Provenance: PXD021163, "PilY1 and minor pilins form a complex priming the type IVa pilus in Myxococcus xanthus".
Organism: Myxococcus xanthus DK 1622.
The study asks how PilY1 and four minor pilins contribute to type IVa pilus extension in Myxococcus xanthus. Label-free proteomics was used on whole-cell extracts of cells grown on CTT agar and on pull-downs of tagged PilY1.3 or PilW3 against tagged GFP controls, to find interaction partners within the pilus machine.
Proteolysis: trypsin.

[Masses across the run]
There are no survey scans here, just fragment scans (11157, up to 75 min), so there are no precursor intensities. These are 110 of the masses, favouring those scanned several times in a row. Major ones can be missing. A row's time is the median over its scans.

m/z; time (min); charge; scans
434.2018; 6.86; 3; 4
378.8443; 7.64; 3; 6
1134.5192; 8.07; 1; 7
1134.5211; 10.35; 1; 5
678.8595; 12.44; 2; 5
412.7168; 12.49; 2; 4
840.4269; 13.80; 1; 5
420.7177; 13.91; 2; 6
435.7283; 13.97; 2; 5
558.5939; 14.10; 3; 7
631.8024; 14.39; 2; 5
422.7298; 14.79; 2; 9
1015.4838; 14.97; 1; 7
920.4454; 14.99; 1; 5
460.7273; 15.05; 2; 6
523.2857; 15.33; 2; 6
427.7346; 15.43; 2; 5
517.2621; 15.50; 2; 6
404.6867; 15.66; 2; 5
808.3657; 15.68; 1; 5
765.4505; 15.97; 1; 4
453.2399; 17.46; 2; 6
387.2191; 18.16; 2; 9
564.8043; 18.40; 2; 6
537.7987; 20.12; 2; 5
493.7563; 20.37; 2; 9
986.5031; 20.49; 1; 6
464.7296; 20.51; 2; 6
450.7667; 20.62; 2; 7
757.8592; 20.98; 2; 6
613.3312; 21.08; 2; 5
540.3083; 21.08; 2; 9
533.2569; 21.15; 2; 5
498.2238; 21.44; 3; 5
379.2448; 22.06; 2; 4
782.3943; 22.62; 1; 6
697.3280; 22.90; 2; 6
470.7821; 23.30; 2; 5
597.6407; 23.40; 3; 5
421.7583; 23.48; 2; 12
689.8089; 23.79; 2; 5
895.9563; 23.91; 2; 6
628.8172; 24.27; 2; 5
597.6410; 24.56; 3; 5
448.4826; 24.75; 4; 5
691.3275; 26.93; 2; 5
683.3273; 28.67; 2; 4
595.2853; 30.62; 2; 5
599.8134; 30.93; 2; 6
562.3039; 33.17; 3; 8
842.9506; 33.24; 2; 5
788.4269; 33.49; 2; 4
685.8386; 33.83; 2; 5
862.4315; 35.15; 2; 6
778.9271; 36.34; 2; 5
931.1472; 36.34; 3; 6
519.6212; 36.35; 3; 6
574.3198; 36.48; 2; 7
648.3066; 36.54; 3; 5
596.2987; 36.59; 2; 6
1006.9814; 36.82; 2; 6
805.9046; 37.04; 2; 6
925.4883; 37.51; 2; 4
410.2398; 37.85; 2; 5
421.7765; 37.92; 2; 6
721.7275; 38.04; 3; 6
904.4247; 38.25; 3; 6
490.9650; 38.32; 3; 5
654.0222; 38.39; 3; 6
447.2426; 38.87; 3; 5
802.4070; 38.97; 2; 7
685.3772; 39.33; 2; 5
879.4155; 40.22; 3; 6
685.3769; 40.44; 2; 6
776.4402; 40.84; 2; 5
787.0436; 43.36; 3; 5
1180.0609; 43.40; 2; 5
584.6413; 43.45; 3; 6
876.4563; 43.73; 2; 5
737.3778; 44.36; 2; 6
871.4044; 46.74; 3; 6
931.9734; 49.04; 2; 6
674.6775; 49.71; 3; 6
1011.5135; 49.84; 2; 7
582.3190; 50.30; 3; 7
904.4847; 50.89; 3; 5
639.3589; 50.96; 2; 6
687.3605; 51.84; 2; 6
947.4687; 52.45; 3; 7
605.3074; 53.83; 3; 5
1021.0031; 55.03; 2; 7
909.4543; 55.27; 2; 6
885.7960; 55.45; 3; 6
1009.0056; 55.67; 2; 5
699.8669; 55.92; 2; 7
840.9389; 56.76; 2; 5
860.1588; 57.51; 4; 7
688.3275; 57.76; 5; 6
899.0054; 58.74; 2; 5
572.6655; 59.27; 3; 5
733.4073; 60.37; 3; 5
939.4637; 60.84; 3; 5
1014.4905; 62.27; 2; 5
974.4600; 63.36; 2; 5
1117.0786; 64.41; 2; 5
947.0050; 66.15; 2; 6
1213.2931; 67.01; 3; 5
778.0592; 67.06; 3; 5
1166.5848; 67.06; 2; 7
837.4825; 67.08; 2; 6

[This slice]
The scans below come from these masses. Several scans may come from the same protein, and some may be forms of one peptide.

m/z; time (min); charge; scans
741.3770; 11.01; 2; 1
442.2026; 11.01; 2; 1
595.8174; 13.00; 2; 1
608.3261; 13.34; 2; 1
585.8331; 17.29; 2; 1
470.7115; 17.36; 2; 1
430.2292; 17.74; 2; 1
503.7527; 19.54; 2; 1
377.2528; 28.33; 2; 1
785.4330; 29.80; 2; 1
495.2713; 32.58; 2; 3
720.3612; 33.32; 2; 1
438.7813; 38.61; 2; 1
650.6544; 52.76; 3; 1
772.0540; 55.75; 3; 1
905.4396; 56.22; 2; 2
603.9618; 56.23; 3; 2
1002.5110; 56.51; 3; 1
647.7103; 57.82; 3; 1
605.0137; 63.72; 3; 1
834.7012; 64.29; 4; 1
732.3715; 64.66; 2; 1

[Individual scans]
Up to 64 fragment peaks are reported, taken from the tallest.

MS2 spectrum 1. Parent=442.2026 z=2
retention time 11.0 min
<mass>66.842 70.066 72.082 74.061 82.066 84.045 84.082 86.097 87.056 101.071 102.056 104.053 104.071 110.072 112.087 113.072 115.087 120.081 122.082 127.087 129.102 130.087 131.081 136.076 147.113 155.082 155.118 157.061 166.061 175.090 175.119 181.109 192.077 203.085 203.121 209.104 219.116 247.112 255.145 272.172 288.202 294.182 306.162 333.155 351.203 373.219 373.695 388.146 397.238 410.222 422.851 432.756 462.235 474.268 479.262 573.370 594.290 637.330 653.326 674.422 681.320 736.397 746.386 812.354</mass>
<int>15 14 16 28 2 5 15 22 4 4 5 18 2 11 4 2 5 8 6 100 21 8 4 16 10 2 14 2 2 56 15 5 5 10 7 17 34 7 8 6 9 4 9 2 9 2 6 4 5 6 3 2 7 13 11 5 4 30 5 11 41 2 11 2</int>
Rank 1: AMSDQGFK
Reliability: 0.99
Protein: Biosynthetic arginine decarboxylase (speA, Q1D8R4)
Matched peaks:
mz,ion
84.045,imm Q-17
84.082,imm K-17
101.071,imm Q
104.053,imm M
120.081,imm F
129.102,y1-18
130.087,y1-17
147.113,y1
175.090,a2
203.085,b2
294.182,y2
333.155,int(QGF)
351.203,y3
388.146,int(SDQG)
462.235,y4-17
479.262,y4
594.290,y5
681.320,y6
812.354,y7
Likely co-fragmented peptide: M(ox)VYTTPR (2+, m/z 442.22): y1 175.119, b2 247.112, y2 272.172, y3 373.219, y4 474.268, y5 637.330, y6 736.397

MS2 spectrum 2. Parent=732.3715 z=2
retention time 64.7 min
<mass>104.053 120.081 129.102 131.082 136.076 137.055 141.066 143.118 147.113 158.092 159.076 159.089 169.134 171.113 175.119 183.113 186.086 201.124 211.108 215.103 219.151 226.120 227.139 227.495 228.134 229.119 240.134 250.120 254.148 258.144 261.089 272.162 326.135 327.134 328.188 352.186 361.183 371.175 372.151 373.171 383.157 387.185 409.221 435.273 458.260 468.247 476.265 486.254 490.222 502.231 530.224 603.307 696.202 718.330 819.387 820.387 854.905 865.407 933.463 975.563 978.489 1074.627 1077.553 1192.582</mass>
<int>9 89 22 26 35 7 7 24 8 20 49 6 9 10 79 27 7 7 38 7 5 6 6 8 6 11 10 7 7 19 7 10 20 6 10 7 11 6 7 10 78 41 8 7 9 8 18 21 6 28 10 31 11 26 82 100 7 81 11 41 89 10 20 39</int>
Rank 1: SALDVIFDLEADR
Reliability: 0.99
Protein: Peptidase, M16 (Pitrilysin) family (MXAN_0791, Q1DE69)
Matched peaks:
mz,ion
120.081,imm F
131.082,a2
141.066,b2-18
158.092,y1-17
159.076,b2
175.119,y1
201.124,int(LD-28)
215.103,int(DV)
229.119,int(LD)
254.148,b3-18
272.162,b3
328.188,int(LDV)
361.183,y3
387.185,b4
458.260,a5
468.247,b5-18
486.254,b5
490.222,y4
603.307,y5
718.330,y6
865.407,y7
978.489,y8
1077.553,y9
1192.582,y10

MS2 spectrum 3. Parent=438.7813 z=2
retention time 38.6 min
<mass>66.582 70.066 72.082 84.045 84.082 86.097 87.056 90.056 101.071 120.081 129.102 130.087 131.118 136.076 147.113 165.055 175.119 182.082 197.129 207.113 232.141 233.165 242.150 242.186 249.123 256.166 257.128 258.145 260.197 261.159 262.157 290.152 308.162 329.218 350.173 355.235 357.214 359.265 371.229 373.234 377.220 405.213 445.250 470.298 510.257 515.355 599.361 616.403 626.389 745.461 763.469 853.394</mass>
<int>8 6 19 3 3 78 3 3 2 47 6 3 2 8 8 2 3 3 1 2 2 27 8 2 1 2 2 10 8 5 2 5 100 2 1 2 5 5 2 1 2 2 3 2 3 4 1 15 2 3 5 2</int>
Rank 1: LFTGVVLK
Reliability: 0.99
Protein: Metal dependent amidohydrolase (MXAN_0886, Q1DDX6)
Matched peaks:
mz,ion
72.082,imm V
84.082,imm K-17
86.097,imm L/I
120.081,imm F
129.102,y1-18
130.087,y1-17
147.113,y1
233.165,a2
242.186,y2-18
249.123,int(FT)
256.166,int(GVV)
258.145,int(TGV)
260.197,y2
261.159,b2
357.214,int(TGVV)
359.265,y3
373.234,y7-18^2+
405.213,int(FTGV)
515.355,y5
599.361,b6-18
616.403,y6
745.461,y7-18
763.469,y7

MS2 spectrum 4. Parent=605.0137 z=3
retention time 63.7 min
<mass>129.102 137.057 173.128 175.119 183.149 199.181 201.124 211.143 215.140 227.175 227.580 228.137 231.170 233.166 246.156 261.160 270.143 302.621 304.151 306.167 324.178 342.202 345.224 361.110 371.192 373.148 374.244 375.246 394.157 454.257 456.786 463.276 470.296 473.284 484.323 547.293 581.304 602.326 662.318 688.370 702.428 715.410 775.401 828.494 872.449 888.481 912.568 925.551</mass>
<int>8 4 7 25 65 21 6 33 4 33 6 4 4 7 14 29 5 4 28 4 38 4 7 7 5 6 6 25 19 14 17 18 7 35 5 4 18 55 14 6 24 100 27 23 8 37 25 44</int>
Rank 1: ISSMKDLLPILEQVAR
Reliability: 0.99
Protein: Chaperonin GroEL 2 (groEL2, Q1D2S1)
Matched peaks:
mz,ion
173.128,a2
175.119,y1
183.149,int(LP-28)
199.181,int(LL-28)
201.124,b2
211.143,int(LP)
227.175,int(LL)
246.156,y2
270.143,b3-18
342.202,int(DLL)
345.224,y3
371.192,int(LEQ)
463.276,y8^2+
470.296,int(KDLL)
473.284,y4
547.293,b5
602.326,y5
662.318,b6
715.410,y6
775.401,b7
828.494,y7
888.481,b8
925.551,y8

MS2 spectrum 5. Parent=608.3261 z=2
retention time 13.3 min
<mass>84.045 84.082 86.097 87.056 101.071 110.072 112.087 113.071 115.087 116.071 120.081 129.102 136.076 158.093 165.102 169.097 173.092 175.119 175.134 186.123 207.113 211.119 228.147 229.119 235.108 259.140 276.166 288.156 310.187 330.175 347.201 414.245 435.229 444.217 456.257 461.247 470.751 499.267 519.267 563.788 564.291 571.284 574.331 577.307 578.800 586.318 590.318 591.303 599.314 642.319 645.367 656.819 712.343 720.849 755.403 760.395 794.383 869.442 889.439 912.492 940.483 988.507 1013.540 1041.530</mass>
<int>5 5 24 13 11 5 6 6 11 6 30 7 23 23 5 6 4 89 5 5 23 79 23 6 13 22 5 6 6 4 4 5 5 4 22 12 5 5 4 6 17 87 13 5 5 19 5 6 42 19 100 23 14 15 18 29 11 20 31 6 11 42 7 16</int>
Rank 1: ARVEDALNATR
Reliability: 0.99
Protein: Chaperonin GroEL 2 (groEL2, Q1D2S1)
Matched peaks:
mz,ion
84.045,imm E-18
86.097,imm L/I
87.056,imm N
112.087,imm R-17
158.093,y1-17
173.092,int(AT)
175.119,y1
211.119,b2-17
228.147,b2
229.119,int(VE)
259.140,y2-17
276.166,y2
310.187,b3-17
330.175,y3-17
347.201,y3
435.229,b8^2+
444.217,y4-17
456.257,b4
461.247,y4
470.751,b9^2+
564.291,y10-17^2+
571.284,b5
574.331,y5
599.314,prec-18^2+
642.319,b6
645.367,y6
755.403,b7
760.395,y7
869.442,b8
889.439,y8
912.492,a9
940.483,b9
988.507,y9
1013.540,a10
1041.530,b10

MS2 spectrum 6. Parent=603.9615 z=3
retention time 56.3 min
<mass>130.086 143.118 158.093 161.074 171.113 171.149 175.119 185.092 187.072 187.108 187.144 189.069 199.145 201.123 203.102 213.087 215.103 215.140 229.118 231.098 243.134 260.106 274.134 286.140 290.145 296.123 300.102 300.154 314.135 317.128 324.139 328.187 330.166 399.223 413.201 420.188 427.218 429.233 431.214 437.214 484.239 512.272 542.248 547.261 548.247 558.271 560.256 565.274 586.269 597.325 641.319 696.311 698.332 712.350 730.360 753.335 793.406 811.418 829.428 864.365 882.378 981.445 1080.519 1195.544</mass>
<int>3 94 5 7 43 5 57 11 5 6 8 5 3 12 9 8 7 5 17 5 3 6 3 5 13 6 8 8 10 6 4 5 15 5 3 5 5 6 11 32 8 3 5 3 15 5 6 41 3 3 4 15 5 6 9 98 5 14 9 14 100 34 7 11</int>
Rank 1: GLETTLDVVEGMQFDR
Reliability: 0.99
Protein: Chaperonin GroEL 2 (groEL2, Q1D2S1) (or a close relative)
Matched peaks:
mz,ion
143.118,a2
158.093,y1-17
161.074,int(GM-28)
171.113,b2
171.149,int(VV-28)
175.119,y1
185.092,int(TT-18)
187.072,int(EG)
187.108,int(DV-28)
187.144,int(TL-28)
189.069,int(GM)
199.145,int(VV)
201.123,int(LD-28)
203.102,int(TT)
213.087,int(ET-18)
215.103,int(DV)
215.140,int(TL)
229.118,int(LD)
231.098,int(ET)
243.134,int(LE)
260.106,int(MQ)
274.134,y4-18^2+
286.140,int(VEG)
290.145,y2
300.154,b3
317.128,int(GMQ)
328.187,int(LDV)
330.166,int(TLD)
420.188,y3-17
429.233,int(TLDV)
431.214,int(TTLD)
437.214,y3
484.239,b5-18
547.261,y4-18
548.247,y4-17
565.274,y4
597.325,b6-18
696.311,y5
712.350,b7-18
730.360,b7
753.335,y6
811.418,b8-18
829.428,b8
864.365,y7-18
882.378,y7
981.445,y8
1080.519,y9
1195.544,y10

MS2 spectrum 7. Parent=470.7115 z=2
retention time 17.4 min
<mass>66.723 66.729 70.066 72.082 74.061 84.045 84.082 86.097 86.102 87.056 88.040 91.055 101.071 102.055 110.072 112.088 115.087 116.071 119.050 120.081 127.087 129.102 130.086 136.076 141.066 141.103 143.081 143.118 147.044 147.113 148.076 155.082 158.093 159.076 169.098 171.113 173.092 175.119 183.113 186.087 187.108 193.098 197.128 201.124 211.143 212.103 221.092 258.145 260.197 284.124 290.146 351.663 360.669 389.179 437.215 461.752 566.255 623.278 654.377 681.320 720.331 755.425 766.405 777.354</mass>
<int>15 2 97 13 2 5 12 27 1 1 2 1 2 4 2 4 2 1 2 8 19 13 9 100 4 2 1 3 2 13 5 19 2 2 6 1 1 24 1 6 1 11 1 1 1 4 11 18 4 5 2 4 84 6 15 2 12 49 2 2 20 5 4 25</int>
Rank 1: YGPGEFDR
Reliability: 0.99
Protein: Peptidase, M16 (Pitrilysin) family (MXAN_0791, Q1DE69)
Matched peaks:
mz,ion
70.066,imm P
84.045,imm E-18
88.040,imm D
102.055,imm E
112.088,imm R-17
120.081,imm F
127.087,int(GP-28)
136.076,imm Y
155.082,int(GP)
158.093,y1-17
175.119,y1
193.098,a2
212.103,int(GPG)
221.092,b2
284.124,int(PGE)
290.146,y2
351.663,y6-18^2+
360.669,y6^2+
389.179,y7^2+
437.215,y3
566.255,y4
623.278,y5
720.331,y6
777.354,y7

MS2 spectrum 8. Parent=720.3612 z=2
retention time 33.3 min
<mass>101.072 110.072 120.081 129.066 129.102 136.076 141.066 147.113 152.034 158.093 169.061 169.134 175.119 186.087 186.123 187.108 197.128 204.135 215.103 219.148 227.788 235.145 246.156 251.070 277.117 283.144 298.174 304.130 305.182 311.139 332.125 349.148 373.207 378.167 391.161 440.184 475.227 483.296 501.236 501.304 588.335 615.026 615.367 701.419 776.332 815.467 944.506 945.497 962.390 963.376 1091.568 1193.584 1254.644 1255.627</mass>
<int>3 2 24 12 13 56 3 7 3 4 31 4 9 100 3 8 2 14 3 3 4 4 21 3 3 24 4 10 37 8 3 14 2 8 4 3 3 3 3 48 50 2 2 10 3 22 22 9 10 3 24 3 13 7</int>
Rank 1: GQYFENISPVTGK
Reliability: 0.90
Protein: Aldehyde dehydrogenase family protein (MXAN_5040, Q1D2C8)
Matched peaks:
mz,ion
101.072,imm Q
120.081,imm F
129.102,y1-18
136.076,imm Y
147.113,y1
158.093,a2
169.061,b2-17
169.134,int(PV-28)
186.087,b2
186.123,y2-18
187.108,y2-17
197.128,int(PV)
204.135,y2
277.117,int(FE)
283.144,int(YF-28)
298.174,int(ISP)
305.182,y3
311.139,int(YF)
332.125,b3-17
349.148,b3
391.161,int(FEN)
440.184,int(YFE)
483.296,y5-18
501.304,y5
588.335,y6
701.419,y7
815.467,y8
944.506,y9
1091.568,y10
1254.644,y11

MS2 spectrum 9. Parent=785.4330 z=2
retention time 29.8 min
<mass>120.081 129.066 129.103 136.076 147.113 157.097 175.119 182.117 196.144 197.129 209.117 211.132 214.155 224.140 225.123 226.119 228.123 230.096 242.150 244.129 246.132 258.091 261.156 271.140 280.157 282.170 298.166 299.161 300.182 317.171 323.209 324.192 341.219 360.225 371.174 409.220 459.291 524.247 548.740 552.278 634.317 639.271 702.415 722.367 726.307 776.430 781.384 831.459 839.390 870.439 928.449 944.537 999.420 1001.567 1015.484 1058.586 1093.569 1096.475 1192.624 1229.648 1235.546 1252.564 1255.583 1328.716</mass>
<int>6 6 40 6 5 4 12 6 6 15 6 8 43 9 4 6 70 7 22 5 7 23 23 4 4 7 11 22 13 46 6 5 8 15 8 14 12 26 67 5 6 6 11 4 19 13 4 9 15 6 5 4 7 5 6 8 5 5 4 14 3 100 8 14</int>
Rank 1: QIVGNGGLEGSVVVNK
Reliability: 0.99
Protein: Chaperonin GroEL 2 (groEL2, Q1D2S1)
Matched peaks:
mz,ion
129.103,y1-18
147.113,y1
214.155,a2
224.140,b2-18
225.123,b2-17
242.150,b2
244.129,y2-17
261.156,y2
271.140,int(VGN)
323.209,b3-18
324.192,b3-17
341.219,b3
360.225,y3
459.291,y4
552.278,b6-17
702.415,y7
776.430,prec-18^2+
831.459,y8
944.537,y9
1001.567,y10
1058.586,y11
1093.569,b12-18
1192.624,b13-18
1229.648,y13
1328.716,y14

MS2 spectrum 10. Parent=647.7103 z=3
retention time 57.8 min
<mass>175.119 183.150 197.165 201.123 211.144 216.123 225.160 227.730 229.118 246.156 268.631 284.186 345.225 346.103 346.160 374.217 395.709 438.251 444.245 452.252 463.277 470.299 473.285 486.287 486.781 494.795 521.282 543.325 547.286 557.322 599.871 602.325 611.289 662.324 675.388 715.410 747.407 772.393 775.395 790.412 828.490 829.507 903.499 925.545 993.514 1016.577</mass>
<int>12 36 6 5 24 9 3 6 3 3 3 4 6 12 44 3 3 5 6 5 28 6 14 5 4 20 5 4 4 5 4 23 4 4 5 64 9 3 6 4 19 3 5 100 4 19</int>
Relative to scan 4, this peptide measures about 128.09 Da heavier. The peaks in common include scan 4's y2, y3, y4, y5, y6, y7, y8 and y8^2+. Moved by the same mass: that scan's b5 to 675.388 (b6 here), b6 to 790.412 (b7 here), b7 to 903.499 (b8 here), b8 to 1016.577 (b9 here).
Rank 1: KISSMKDLLPILEQVAR
Reliability: 0.99
Protein: Chaperonin GroEL 2 (groEL2, Q1D2S1)
Matched peaks:
mz,ion
175.119,y1
183.150,int(LP-28)
201.123,int(IS)
211.144,int(LP)
225.160,b2-17
229.118,int(DL)
246.156,y2
345.225,y3
395.709,b7^2+
452.252,b8^2+
463.277,y8^2+
470.299,int(KDLL)
473.285,y4
547.286,b5
557.322,b10^2+
602.325,y5
675.388,b6
715.410,y6
772.393,b7-18
790.412,b7
828.490,y7
903.499,b8
925.545,y8
1016.577,b9

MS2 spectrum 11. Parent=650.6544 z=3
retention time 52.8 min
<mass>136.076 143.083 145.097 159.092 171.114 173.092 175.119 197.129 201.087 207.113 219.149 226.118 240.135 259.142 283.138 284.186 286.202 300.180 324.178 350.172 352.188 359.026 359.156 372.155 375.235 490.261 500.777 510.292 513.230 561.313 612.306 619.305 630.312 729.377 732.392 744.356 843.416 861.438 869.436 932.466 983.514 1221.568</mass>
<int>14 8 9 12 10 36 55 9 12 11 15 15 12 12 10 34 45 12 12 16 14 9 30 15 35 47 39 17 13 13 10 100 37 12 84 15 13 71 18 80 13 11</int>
Rank 1: TATEQVVASMAEIEDVTR
Reliability: 0.99
Protein: Frizzy aggregation protein FrzCD (frzCD, P43500)
Matched peaks:
mz,ion
145.097,a2
171.114,int(VA)
173.092,b2
175.119,y1
201.087,int(AE)
259.142,y2-17
359.156,int(TEQ)
375.235,y3
490.261,y4
513.230,b5-18
612.306,b6-18
619.305,y5
630.312,b6
729.377,b7
732.392,y6
843.416,y7-18
861.438,y7
869.436,b9-18
932.466,y8
1221.568,y11

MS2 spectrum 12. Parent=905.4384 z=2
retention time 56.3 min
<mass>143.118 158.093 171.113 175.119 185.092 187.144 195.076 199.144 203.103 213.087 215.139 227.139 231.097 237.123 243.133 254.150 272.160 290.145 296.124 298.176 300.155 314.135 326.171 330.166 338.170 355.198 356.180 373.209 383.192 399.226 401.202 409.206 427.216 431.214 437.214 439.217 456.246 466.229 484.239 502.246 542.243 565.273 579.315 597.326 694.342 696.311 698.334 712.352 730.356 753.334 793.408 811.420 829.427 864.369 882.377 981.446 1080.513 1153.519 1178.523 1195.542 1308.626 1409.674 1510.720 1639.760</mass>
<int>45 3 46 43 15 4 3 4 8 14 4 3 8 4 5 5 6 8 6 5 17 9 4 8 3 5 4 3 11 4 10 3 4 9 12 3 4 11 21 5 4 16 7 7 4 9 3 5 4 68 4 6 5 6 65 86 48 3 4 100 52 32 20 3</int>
Same neutral mass as scan 6, in a different charge state and at about the same time. The peaks in common include that scan's y3, y4, y5, y6, y7, y8, y9 and y10.
Rank 1: GLETTLDVVEGMQFDR
Reliability: 0.99
Protein: Chaperonin GroEL 2 (groEL2, Q1D2S1) (or a close relative)
Matched peaks:
mz,ion
143.118,a2
158.093,y1-17
171.113,b2
175.119,y1
185.092,int(TT-18)
187.144,int(TL-28)
199.144,int(VV)
203.103,int(TT)
213.087,int(ET-18)
215.139,int(TL)
231.097,int(ET)
243.133,int(LE)
272.160,a3
290.145,y2
300.155,b3
330.166,int(TLD)
373.209,a4
383.192,b4-18
401.202,b4
431.214,int(TTLD)
437.214,y3
484.239,b5-18
502.246,b5
565.273,y4
597.326,b6-18
696.311,y5
712.352,b7-18
730.356,b7
753.334,y6
811.420,b8-18
829.427,b8
864.369,y7-18
882.377,y7
981.446,y8
1080.513,y9
1178.523,y10-17
1195.542,y10
1308.626,y11
1409.674,y12
1510.720,y13
1639.760,y14

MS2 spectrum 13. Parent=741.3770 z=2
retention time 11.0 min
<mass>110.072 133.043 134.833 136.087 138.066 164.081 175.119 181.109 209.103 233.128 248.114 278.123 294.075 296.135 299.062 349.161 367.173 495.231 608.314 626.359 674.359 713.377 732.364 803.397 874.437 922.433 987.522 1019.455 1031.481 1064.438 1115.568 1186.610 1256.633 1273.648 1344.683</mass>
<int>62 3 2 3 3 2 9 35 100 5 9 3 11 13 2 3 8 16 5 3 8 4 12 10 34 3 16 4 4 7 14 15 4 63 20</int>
Rank 1: HASAQIAENAGSVAR
Reliability: 0.99
Protein: Frizzy aggregation protein FrzCD (frzCD, P43500)
Matched peaks:
mz,ion
110.072,imm H
175.119,y1
181.109,a2
209.103,b2
278.123,b3-18
296.135,b3
349.161,b4-18
367.173,b4
495.231,b5
608.314,b6
674.359,y7
732.364,prec-18^2+
803.397,y8
874.437,y9
922.433,b9
987.522,y10
1115.568,y11
1186.610,y12
1256.633,y13-17
1273.648,y13
1344.683,y14

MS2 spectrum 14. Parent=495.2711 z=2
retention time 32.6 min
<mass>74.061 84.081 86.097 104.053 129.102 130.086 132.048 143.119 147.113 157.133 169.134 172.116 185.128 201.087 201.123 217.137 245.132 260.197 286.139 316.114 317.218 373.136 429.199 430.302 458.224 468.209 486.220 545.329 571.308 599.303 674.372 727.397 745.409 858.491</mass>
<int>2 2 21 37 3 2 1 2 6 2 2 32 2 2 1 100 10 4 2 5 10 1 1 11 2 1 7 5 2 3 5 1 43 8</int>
Rank 1: MIAEDLGIK
Reliability: 0.99
Protein: Chaperonin GroEL 2 (groEL2, Q1D2S1)
Matched peaks:
mz,ion
84.081,imm K-17
86.097,imm L/I
104.053,imm M
129.102,y1-18
130.086,y1-17
147.113,y1
157.133,int(IA-28)
185.128,int(IA)
201.087,int(AE)
217.137,a2
245.132,b2
260.197,y2
286.139,int(DLG)
316.114,int(AED)
317.218,y3
429.199,int(IAED)
430.302,y4
545.329,y5
674.372,y6
727.397,y7-18
745.409,y7
858.491,y8

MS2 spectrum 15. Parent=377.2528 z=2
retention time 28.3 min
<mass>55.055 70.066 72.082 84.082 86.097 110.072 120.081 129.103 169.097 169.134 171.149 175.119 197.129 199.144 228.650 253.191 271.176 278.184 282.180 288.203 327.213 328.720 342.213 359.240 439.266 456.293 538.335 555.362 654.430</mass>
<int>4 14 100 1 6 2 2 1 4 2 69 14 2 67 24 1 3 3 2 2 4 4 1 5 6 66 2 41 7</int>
Rank 1: VVVPALR
Reliability: 0.99
Protein: ABC transporter, ATP-binding protein (MXAN_2430, Q1D9M3)
Matched peaks:
mz,ion
70.066,imm P
72.082,imm V
86.097,imm L/I
169.097,int(PA)
169.134,int(VP-28)
171.149,a2
175.119,y1
197.129,int(VP)
199.144,b2
228.650,y4^2+
271.176,y2-17
278.184,y5^2+
282.180,int(PAL)
288.203,y2
342.213,y3-17
359.240,y3
439.266,y4-17
456.293,y4
538.335,y5-17
555.362,y5
654.430,y6

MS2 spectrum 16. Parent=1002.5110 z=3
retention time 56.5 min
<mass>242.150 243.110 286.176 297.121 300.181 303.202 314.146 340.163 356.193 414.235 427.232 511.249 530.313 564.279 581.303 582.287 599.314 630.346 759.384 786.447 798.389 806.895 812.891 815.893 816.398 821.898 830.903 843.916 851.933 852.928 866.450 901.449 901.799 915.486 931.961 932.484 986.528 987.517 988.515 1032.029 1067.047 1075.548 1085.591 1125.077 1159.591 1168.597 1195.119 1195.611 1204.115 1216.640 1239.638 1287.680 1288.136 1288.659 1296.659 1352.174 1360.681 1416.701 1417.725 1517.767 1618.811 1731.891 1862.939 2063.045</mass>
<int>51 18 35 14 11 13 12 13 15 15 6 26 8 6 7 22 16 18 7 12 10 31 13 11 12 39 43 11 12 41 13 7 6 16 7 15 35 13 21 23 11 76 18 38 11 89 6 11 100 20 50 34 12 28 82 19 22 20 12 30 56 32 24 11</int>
Rank 1: TALQNAASVSSLMLTTEAMVAERPKEEK
Reliability: 0.99
Protein: Chaperonin GroEL 2 (groEL2, Q1D2S1)
Matched peaks:
mz,ion
242.150,int(LQ)
243.110,int(QN)
286.176,b3
314.146,int(QNA)
356.193,int(LQN)
414.235,b4
427.232,int(ALQN)
511.249,b5-17
581.303,b6-18
582.287,b6-17
599.314,b6
630.346,y5
759.384,y13^2+
786.447,y6
866.450,y15^2+
915.486,y7
931.961,y16^2+
986.528,y8
988.515,y17^2+
1032.029,y18^2+
1075.548,y19^2+
1085.591,y9
1125.077,y20^2+
1159.591,y21-18^2+
1168.597,y21^2+
1195.119,y22-18^2+
1195.611,y22-17^2+
1204.115,y22^2+
1216.640,y10
1239.638,y23^2+
1287.680,y11
1288.136,y24-17^2+
1296.659,y24^2+
1352.174,y25-17^2+
1360.681,y25^2+
1416.701,y12
1517.767,y13
1618.811,y14
1731.891,y15
1862.939,y16
2063.045,y18

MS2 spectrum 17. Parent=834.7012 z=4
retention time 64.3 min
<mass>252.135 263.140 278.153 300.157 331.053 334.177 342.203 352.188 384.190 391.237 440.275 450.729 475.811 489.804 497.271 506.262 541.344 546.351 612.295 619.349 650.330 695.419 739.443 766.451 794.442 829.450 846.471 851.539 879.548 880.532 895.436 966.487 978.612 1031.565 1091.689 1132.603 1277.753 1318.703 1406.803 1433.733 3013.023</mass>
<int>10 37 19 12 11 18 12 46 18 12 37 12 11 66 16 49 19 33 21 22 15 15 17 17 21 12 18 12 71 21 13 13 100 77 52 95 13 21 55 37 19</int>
Rank 1: ALVTRPQLVLADEPTANLDSVTGQNIIDLMK
Reliability: 0.99
Protein: ABC transporter, ATP-binding protein (MXAN_2430, Q1D9M3)
Matched peaks:
mz,ion
278.153,y2
300.157,int(LAD)
342.203,int(IID)
384.190,int(PTAN)
391.237,y3
440.275,b8^2+
489.804,b9^2+
497.271,int(PTANL)
506.262,y4
541.344,b5
546.351,b10^2+
612.295,int(PTANLD)
619.349,y5
766.451,b7
794.442,b15-17^2+
829.450,y7-17
846.471,y7
879.548,b8
978.612,b9
1031.565,y9
1091.689,b10
1132.603,y10
1277.753,b12
1318.703,y12
1406.803,b13
1433.733,y13

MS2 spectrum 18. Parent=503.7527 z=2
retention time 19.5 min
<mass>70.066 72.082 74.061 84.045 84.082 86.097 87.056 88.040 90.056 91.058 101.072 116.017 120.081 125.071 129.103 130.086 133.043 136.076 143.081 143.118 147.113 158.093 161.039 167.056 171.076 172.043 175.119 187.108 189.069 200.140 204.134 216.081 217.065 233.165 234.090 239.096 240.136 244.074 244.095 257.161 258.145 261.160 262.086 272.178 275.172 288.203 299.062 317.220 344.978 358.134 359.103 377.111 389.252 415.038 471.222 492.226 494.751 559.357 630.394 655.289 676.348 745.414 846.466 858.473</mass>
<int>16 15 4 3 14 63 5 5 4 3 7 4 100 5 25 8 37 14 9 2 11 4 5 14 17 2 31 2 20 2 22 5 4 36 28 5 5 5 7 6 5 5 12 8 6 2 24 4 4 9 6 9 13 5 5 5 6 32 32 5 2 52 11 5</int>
Rank 1: C(cam)TDAGLTLR
Reliability: 0.99
Protein: Lipoprotein (MXAN_5739, Q1D0E7)
Matched peaks:
mz,ion
74.061,imm T
86.097,imm L/I
88.040,imm D
133.043,a1
158.093,y1-17
175.119,y1
234.090,a2
244.074,b2-18
244.095,int(DAG)
262.086,b2
288.203,y2
359.103,b3-18
377.111,b3
389.252,y3
494.751,prec-18^2+
559.357,y5
630.394,y6
745.414,y7
846.466,y8

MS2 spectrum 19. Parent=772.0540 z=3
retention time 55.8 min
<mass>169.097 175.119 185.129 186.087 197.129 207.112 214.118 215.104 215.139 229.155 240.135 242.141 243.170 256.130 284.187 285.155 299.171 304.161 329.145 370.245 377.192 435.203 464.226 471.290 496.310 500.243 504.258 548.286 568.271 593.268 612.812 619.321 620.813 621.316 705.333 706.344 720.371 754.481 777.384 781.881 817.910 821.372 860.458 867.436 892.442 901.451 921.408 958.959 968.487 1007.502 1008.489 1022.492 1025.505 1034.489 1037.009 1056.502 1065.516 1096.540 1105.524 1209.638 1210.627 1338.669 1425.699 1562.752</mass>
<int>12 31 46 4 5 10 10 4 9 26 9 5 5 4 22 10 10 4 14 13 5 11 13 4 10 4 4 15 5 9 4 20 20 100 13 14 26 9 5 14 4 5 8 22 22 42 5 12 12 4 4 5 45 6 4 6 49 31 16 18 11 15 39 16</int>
Rank 1: ALGGVDPAAHSELAGTFTALMER
Reliability: 0.99
Protein: WGR domain protein (MXAN_5849, Q1D037)
Matched peaks:
mz,ion
169.097,int(PA)
175.119,y1
185.129,b2
214.118,int(GGV)
215.104,int(VD)
240.135,int(PAA)
299.171,b4
304.161,y2
329.145,int(GGVD)
377.192,int(PAAH)
435.203,y3
464.226,int(PAAHS)
504.258,y9-18^2+
548.286,y4
593.268,int(PAAHSE)
619.321,y5
720.371,y6
781.881,y14^2+
867.436,y7
892.442,y17-18^2+
901.451,y17^2+
958.959,y18^2+
968.487,y8
1007.502,y9-18
1008.489,y19^2+
1025.505,y9
1037.009,y20^2+
1056.502,y21-18^2+
1065.516,y21^2+
1096.540,y10
1105.524,b12
1209.638,y11
1338.669,y12
1425.699,y13
1562.752,y14

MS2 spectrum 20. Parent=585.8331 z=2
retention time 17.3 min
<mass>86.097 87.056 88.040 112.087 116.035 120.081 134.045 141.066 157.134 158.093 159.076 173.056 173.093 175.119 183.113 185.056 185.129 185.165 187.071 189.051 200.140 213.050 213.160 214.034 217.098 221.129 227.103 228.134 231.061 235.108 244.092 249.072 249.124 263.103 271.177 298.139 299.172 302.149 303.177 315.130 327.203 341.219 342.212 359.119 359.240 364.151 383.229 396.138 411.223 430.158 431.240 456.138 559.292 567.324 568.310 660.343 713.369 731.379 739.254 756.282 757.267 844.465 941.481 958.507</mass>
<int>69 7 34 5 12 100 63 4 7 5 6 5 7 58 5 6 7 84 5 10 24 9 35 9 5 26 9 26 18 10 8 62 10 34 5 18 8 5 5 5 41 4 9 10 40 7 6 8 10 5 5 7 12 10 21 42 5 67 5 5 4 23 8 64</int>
Rank 1: VINLATQQQR
Reliability: 0.99
Protein: Frizzy aggregation protein FrzCD (frzCD, P43500)
Matched peaks:
mz,ion
86.097,imm L/I
87.056,imm N
112.087,imm R-17
157.134,int(LA-28)
158.093,y1-17
173.093,int(AT)
175.119,y1
185.129,int(LA)
185.165,a2
200.140,int(IN-28)
213.160,b2
228.134,int(IN)
299.172,int(NLA)
303.177,y2
327.203,b3
341.219,int(INL)
431.240,y3
559.292,y4
660.343,y5
713.369,y6-18
731.379,y6
844.465,y7
941.481,y8-17
958.507,y8

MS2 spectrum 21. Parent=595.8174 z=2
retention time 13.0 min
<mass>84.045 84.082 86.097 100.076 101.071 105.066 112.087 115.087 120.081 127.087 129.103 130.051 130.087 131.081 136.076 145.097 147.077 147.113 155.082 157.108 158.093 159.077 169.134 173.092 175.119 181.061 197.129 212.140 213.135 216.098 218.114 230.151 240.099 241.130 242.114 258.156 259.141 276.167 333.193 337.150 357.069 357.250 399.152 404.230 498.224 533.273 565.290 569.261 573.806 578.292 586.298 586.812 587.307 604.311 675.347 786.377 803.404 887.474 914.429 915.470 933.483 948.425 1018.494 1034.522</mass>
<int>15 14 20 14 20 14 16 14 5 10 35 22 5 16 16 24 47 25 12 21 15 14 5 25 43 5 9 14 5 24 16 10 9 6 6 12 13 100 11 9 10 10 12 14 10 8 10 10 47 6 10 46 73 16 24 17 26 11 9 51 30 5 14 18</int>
Rank 1: RTPAGFVGETR
Reliability: 0.90
Protein: Lipoprotein (MXAN_5739, Q1D0E7)
Matched peaks:
mz,ion
84.045,imm E-18
112.087,imm R-17
120.081,imm F
157.108,y1-18
158.093,y1-17
175.119,y1
241.130,b2-17
258.156,b2
259.141,y2-17
276.167,y2
586.812,prec-18^2+
587.307,prec-17^2+
887.474,a9
915.470,b9
933.483,y9
1034.522,y10

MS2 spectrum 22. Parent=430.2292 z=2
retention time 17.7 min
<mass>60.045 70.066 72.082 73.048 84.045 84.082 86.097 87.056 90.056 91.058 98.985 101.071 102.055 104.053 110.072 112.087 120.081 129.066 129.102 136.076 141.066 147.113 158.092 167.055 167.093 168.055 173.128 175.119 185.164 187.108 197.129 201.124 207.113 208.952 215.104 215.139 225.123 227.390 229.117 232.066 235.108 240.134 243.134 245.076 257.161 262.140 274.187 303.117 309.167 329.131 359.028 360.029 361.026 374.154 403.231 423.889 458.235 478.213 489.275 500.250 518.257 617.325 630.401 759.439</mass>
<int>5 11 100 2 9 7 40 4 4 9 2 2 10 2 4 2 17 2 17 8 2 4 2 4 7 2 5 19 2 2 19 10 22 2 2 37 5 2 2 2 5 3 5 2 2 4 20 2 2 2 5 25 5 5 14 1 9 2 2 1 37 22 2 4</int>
Rank 1: ELVDEVR
Reliability: 0.85
Protein: Biosynthetic arginine decarboxylase (speA, Q1D8R4)
Matched peaks:
mz,ion
72.082,imm V
84.045,imm E-18
86.097,imm L/I
102.055,a1
112.087,imm R-17
158.092,y1-17
175.119,y1
187.108,int(VD-28)
201.124,int(EV-28)
215.104,int(VD)
215.139,a2
225.123,b2-18
229.117,int(EV)
243.134,b2
245.076,int(DE)
257.161,y2-17
274.187,y2
309.167,y5^2+
403.231,y3
500.250,y4-18
518.257,y4
617.325,y5

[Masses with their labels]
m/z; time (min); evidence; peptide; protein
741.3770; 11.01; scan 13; HASAQIAENAGSVAR; frzCD
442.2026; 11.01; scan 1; AMSDQGFK; speA
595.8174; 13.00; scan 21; RTPAGFVGETR; Lipoprotein (Q1D0E7)
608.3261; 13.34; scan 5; ARVEDALNATR; groEL2
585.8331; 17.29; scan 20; VINLATQQQR; frzCD
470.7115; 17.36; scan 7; YGPGEFDR; Peptidase, M16 (Pitrilysin) family (Q1DE69)
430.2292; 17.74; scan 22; ELVDEVR; speA
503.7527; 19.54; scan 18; C(cam)TDAGLTLR; Lipoprotein (Q1D0E7)
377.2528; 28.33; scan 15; VVVPALR; ABC transporter, ATP-binding protein (Q1D9M3)
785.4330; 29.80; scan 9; QIVGNGGLEGSVVVNK; groEL2
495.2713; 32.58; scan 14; MIAEDLGIK; groEL2
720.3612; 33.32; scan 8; GQYFENISPVTGK; Aldehyde dehydrogenase family protein (Q1D2C8)
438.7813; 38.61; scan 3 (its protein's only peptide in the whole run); LFTGVVLK; Metal dependent amidohydrolase (Q1DDX6) (rests on one peptide)
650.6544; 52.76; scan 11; TATEQVVASMAEIEDVTR; frzCD
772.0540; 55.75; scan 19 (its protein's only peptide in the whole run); ALGGVDPAAHSELAGTFTALMER; WGR domain protein (Q1D037) (rests on one peptide)
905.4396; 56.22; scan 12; GLETTLDVVEGMQFDR; groEL2 (or a close relative)
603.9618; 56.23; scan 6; GLETTLDVVEGMQFDR; groEL2 (or a close relative)
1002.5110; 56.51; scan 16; TALQNAASVSSLMLTTEAMVAERPKEEK; groEL2
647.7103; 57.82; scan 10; KISSMKDLLPILEQVAR; groEL2
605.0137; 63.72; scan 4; ISSMKDLLPILEQVAR; groEL2
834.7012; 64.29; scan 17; ALVTRPQLVLADEPTANLDSVTGQNIIDLMK; ABC transporter, ATP-binding protein (Q1D9M3)
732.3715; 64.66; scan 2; SALDVIFDLEADR; Peptidase, M16 (Pitrilysin) family (Q1DE69)

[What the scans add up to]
- Scans 1 and 22: 2 peptides of Biosynthetic arginine decarboxylase (speA, Q1D8R4). These scans cover residues 73-79 and 109-116 of its 696 residues.
- Scans 2 and 7: 2 peptides of Peptidase, M16 (Pitrilysin) family (MXAN_0791, Q1DE69). These scans cover residues 117-124 and 151-163 of its 484 residues.
- Scans 4, 5, 6, 9, 10, 12, 14 and 16: 7 peptides of Chaperonin GroEL 2 (groEL2, Q1D2S1). These scans cover residues 181-196, 225-241, 299-307, 393-403, 451-466 and 500-527 of its 549 residues. 1 of the peptides could also come from a close relative.
- Scans 11, 13 and 20: 3 peptides of Frizzy aggregation protein FrzCD (frzCD, P43500). These scans cover residues 185-199 and 357-384 of its 417 residues.
- Scans 15 and 17: 2 peptides of ABC transporter, ATP-binding protein (MXAN_2430, Q1D9M3). These scans cover residues 25-31 and 165-195 of its 247 residues.
- Scans 18 and 21: 2 peptides of Lipoprotein (MXAN_5739, Q1D0E7). These scans cover residues 105-115 and 137-145 of its 187 residues.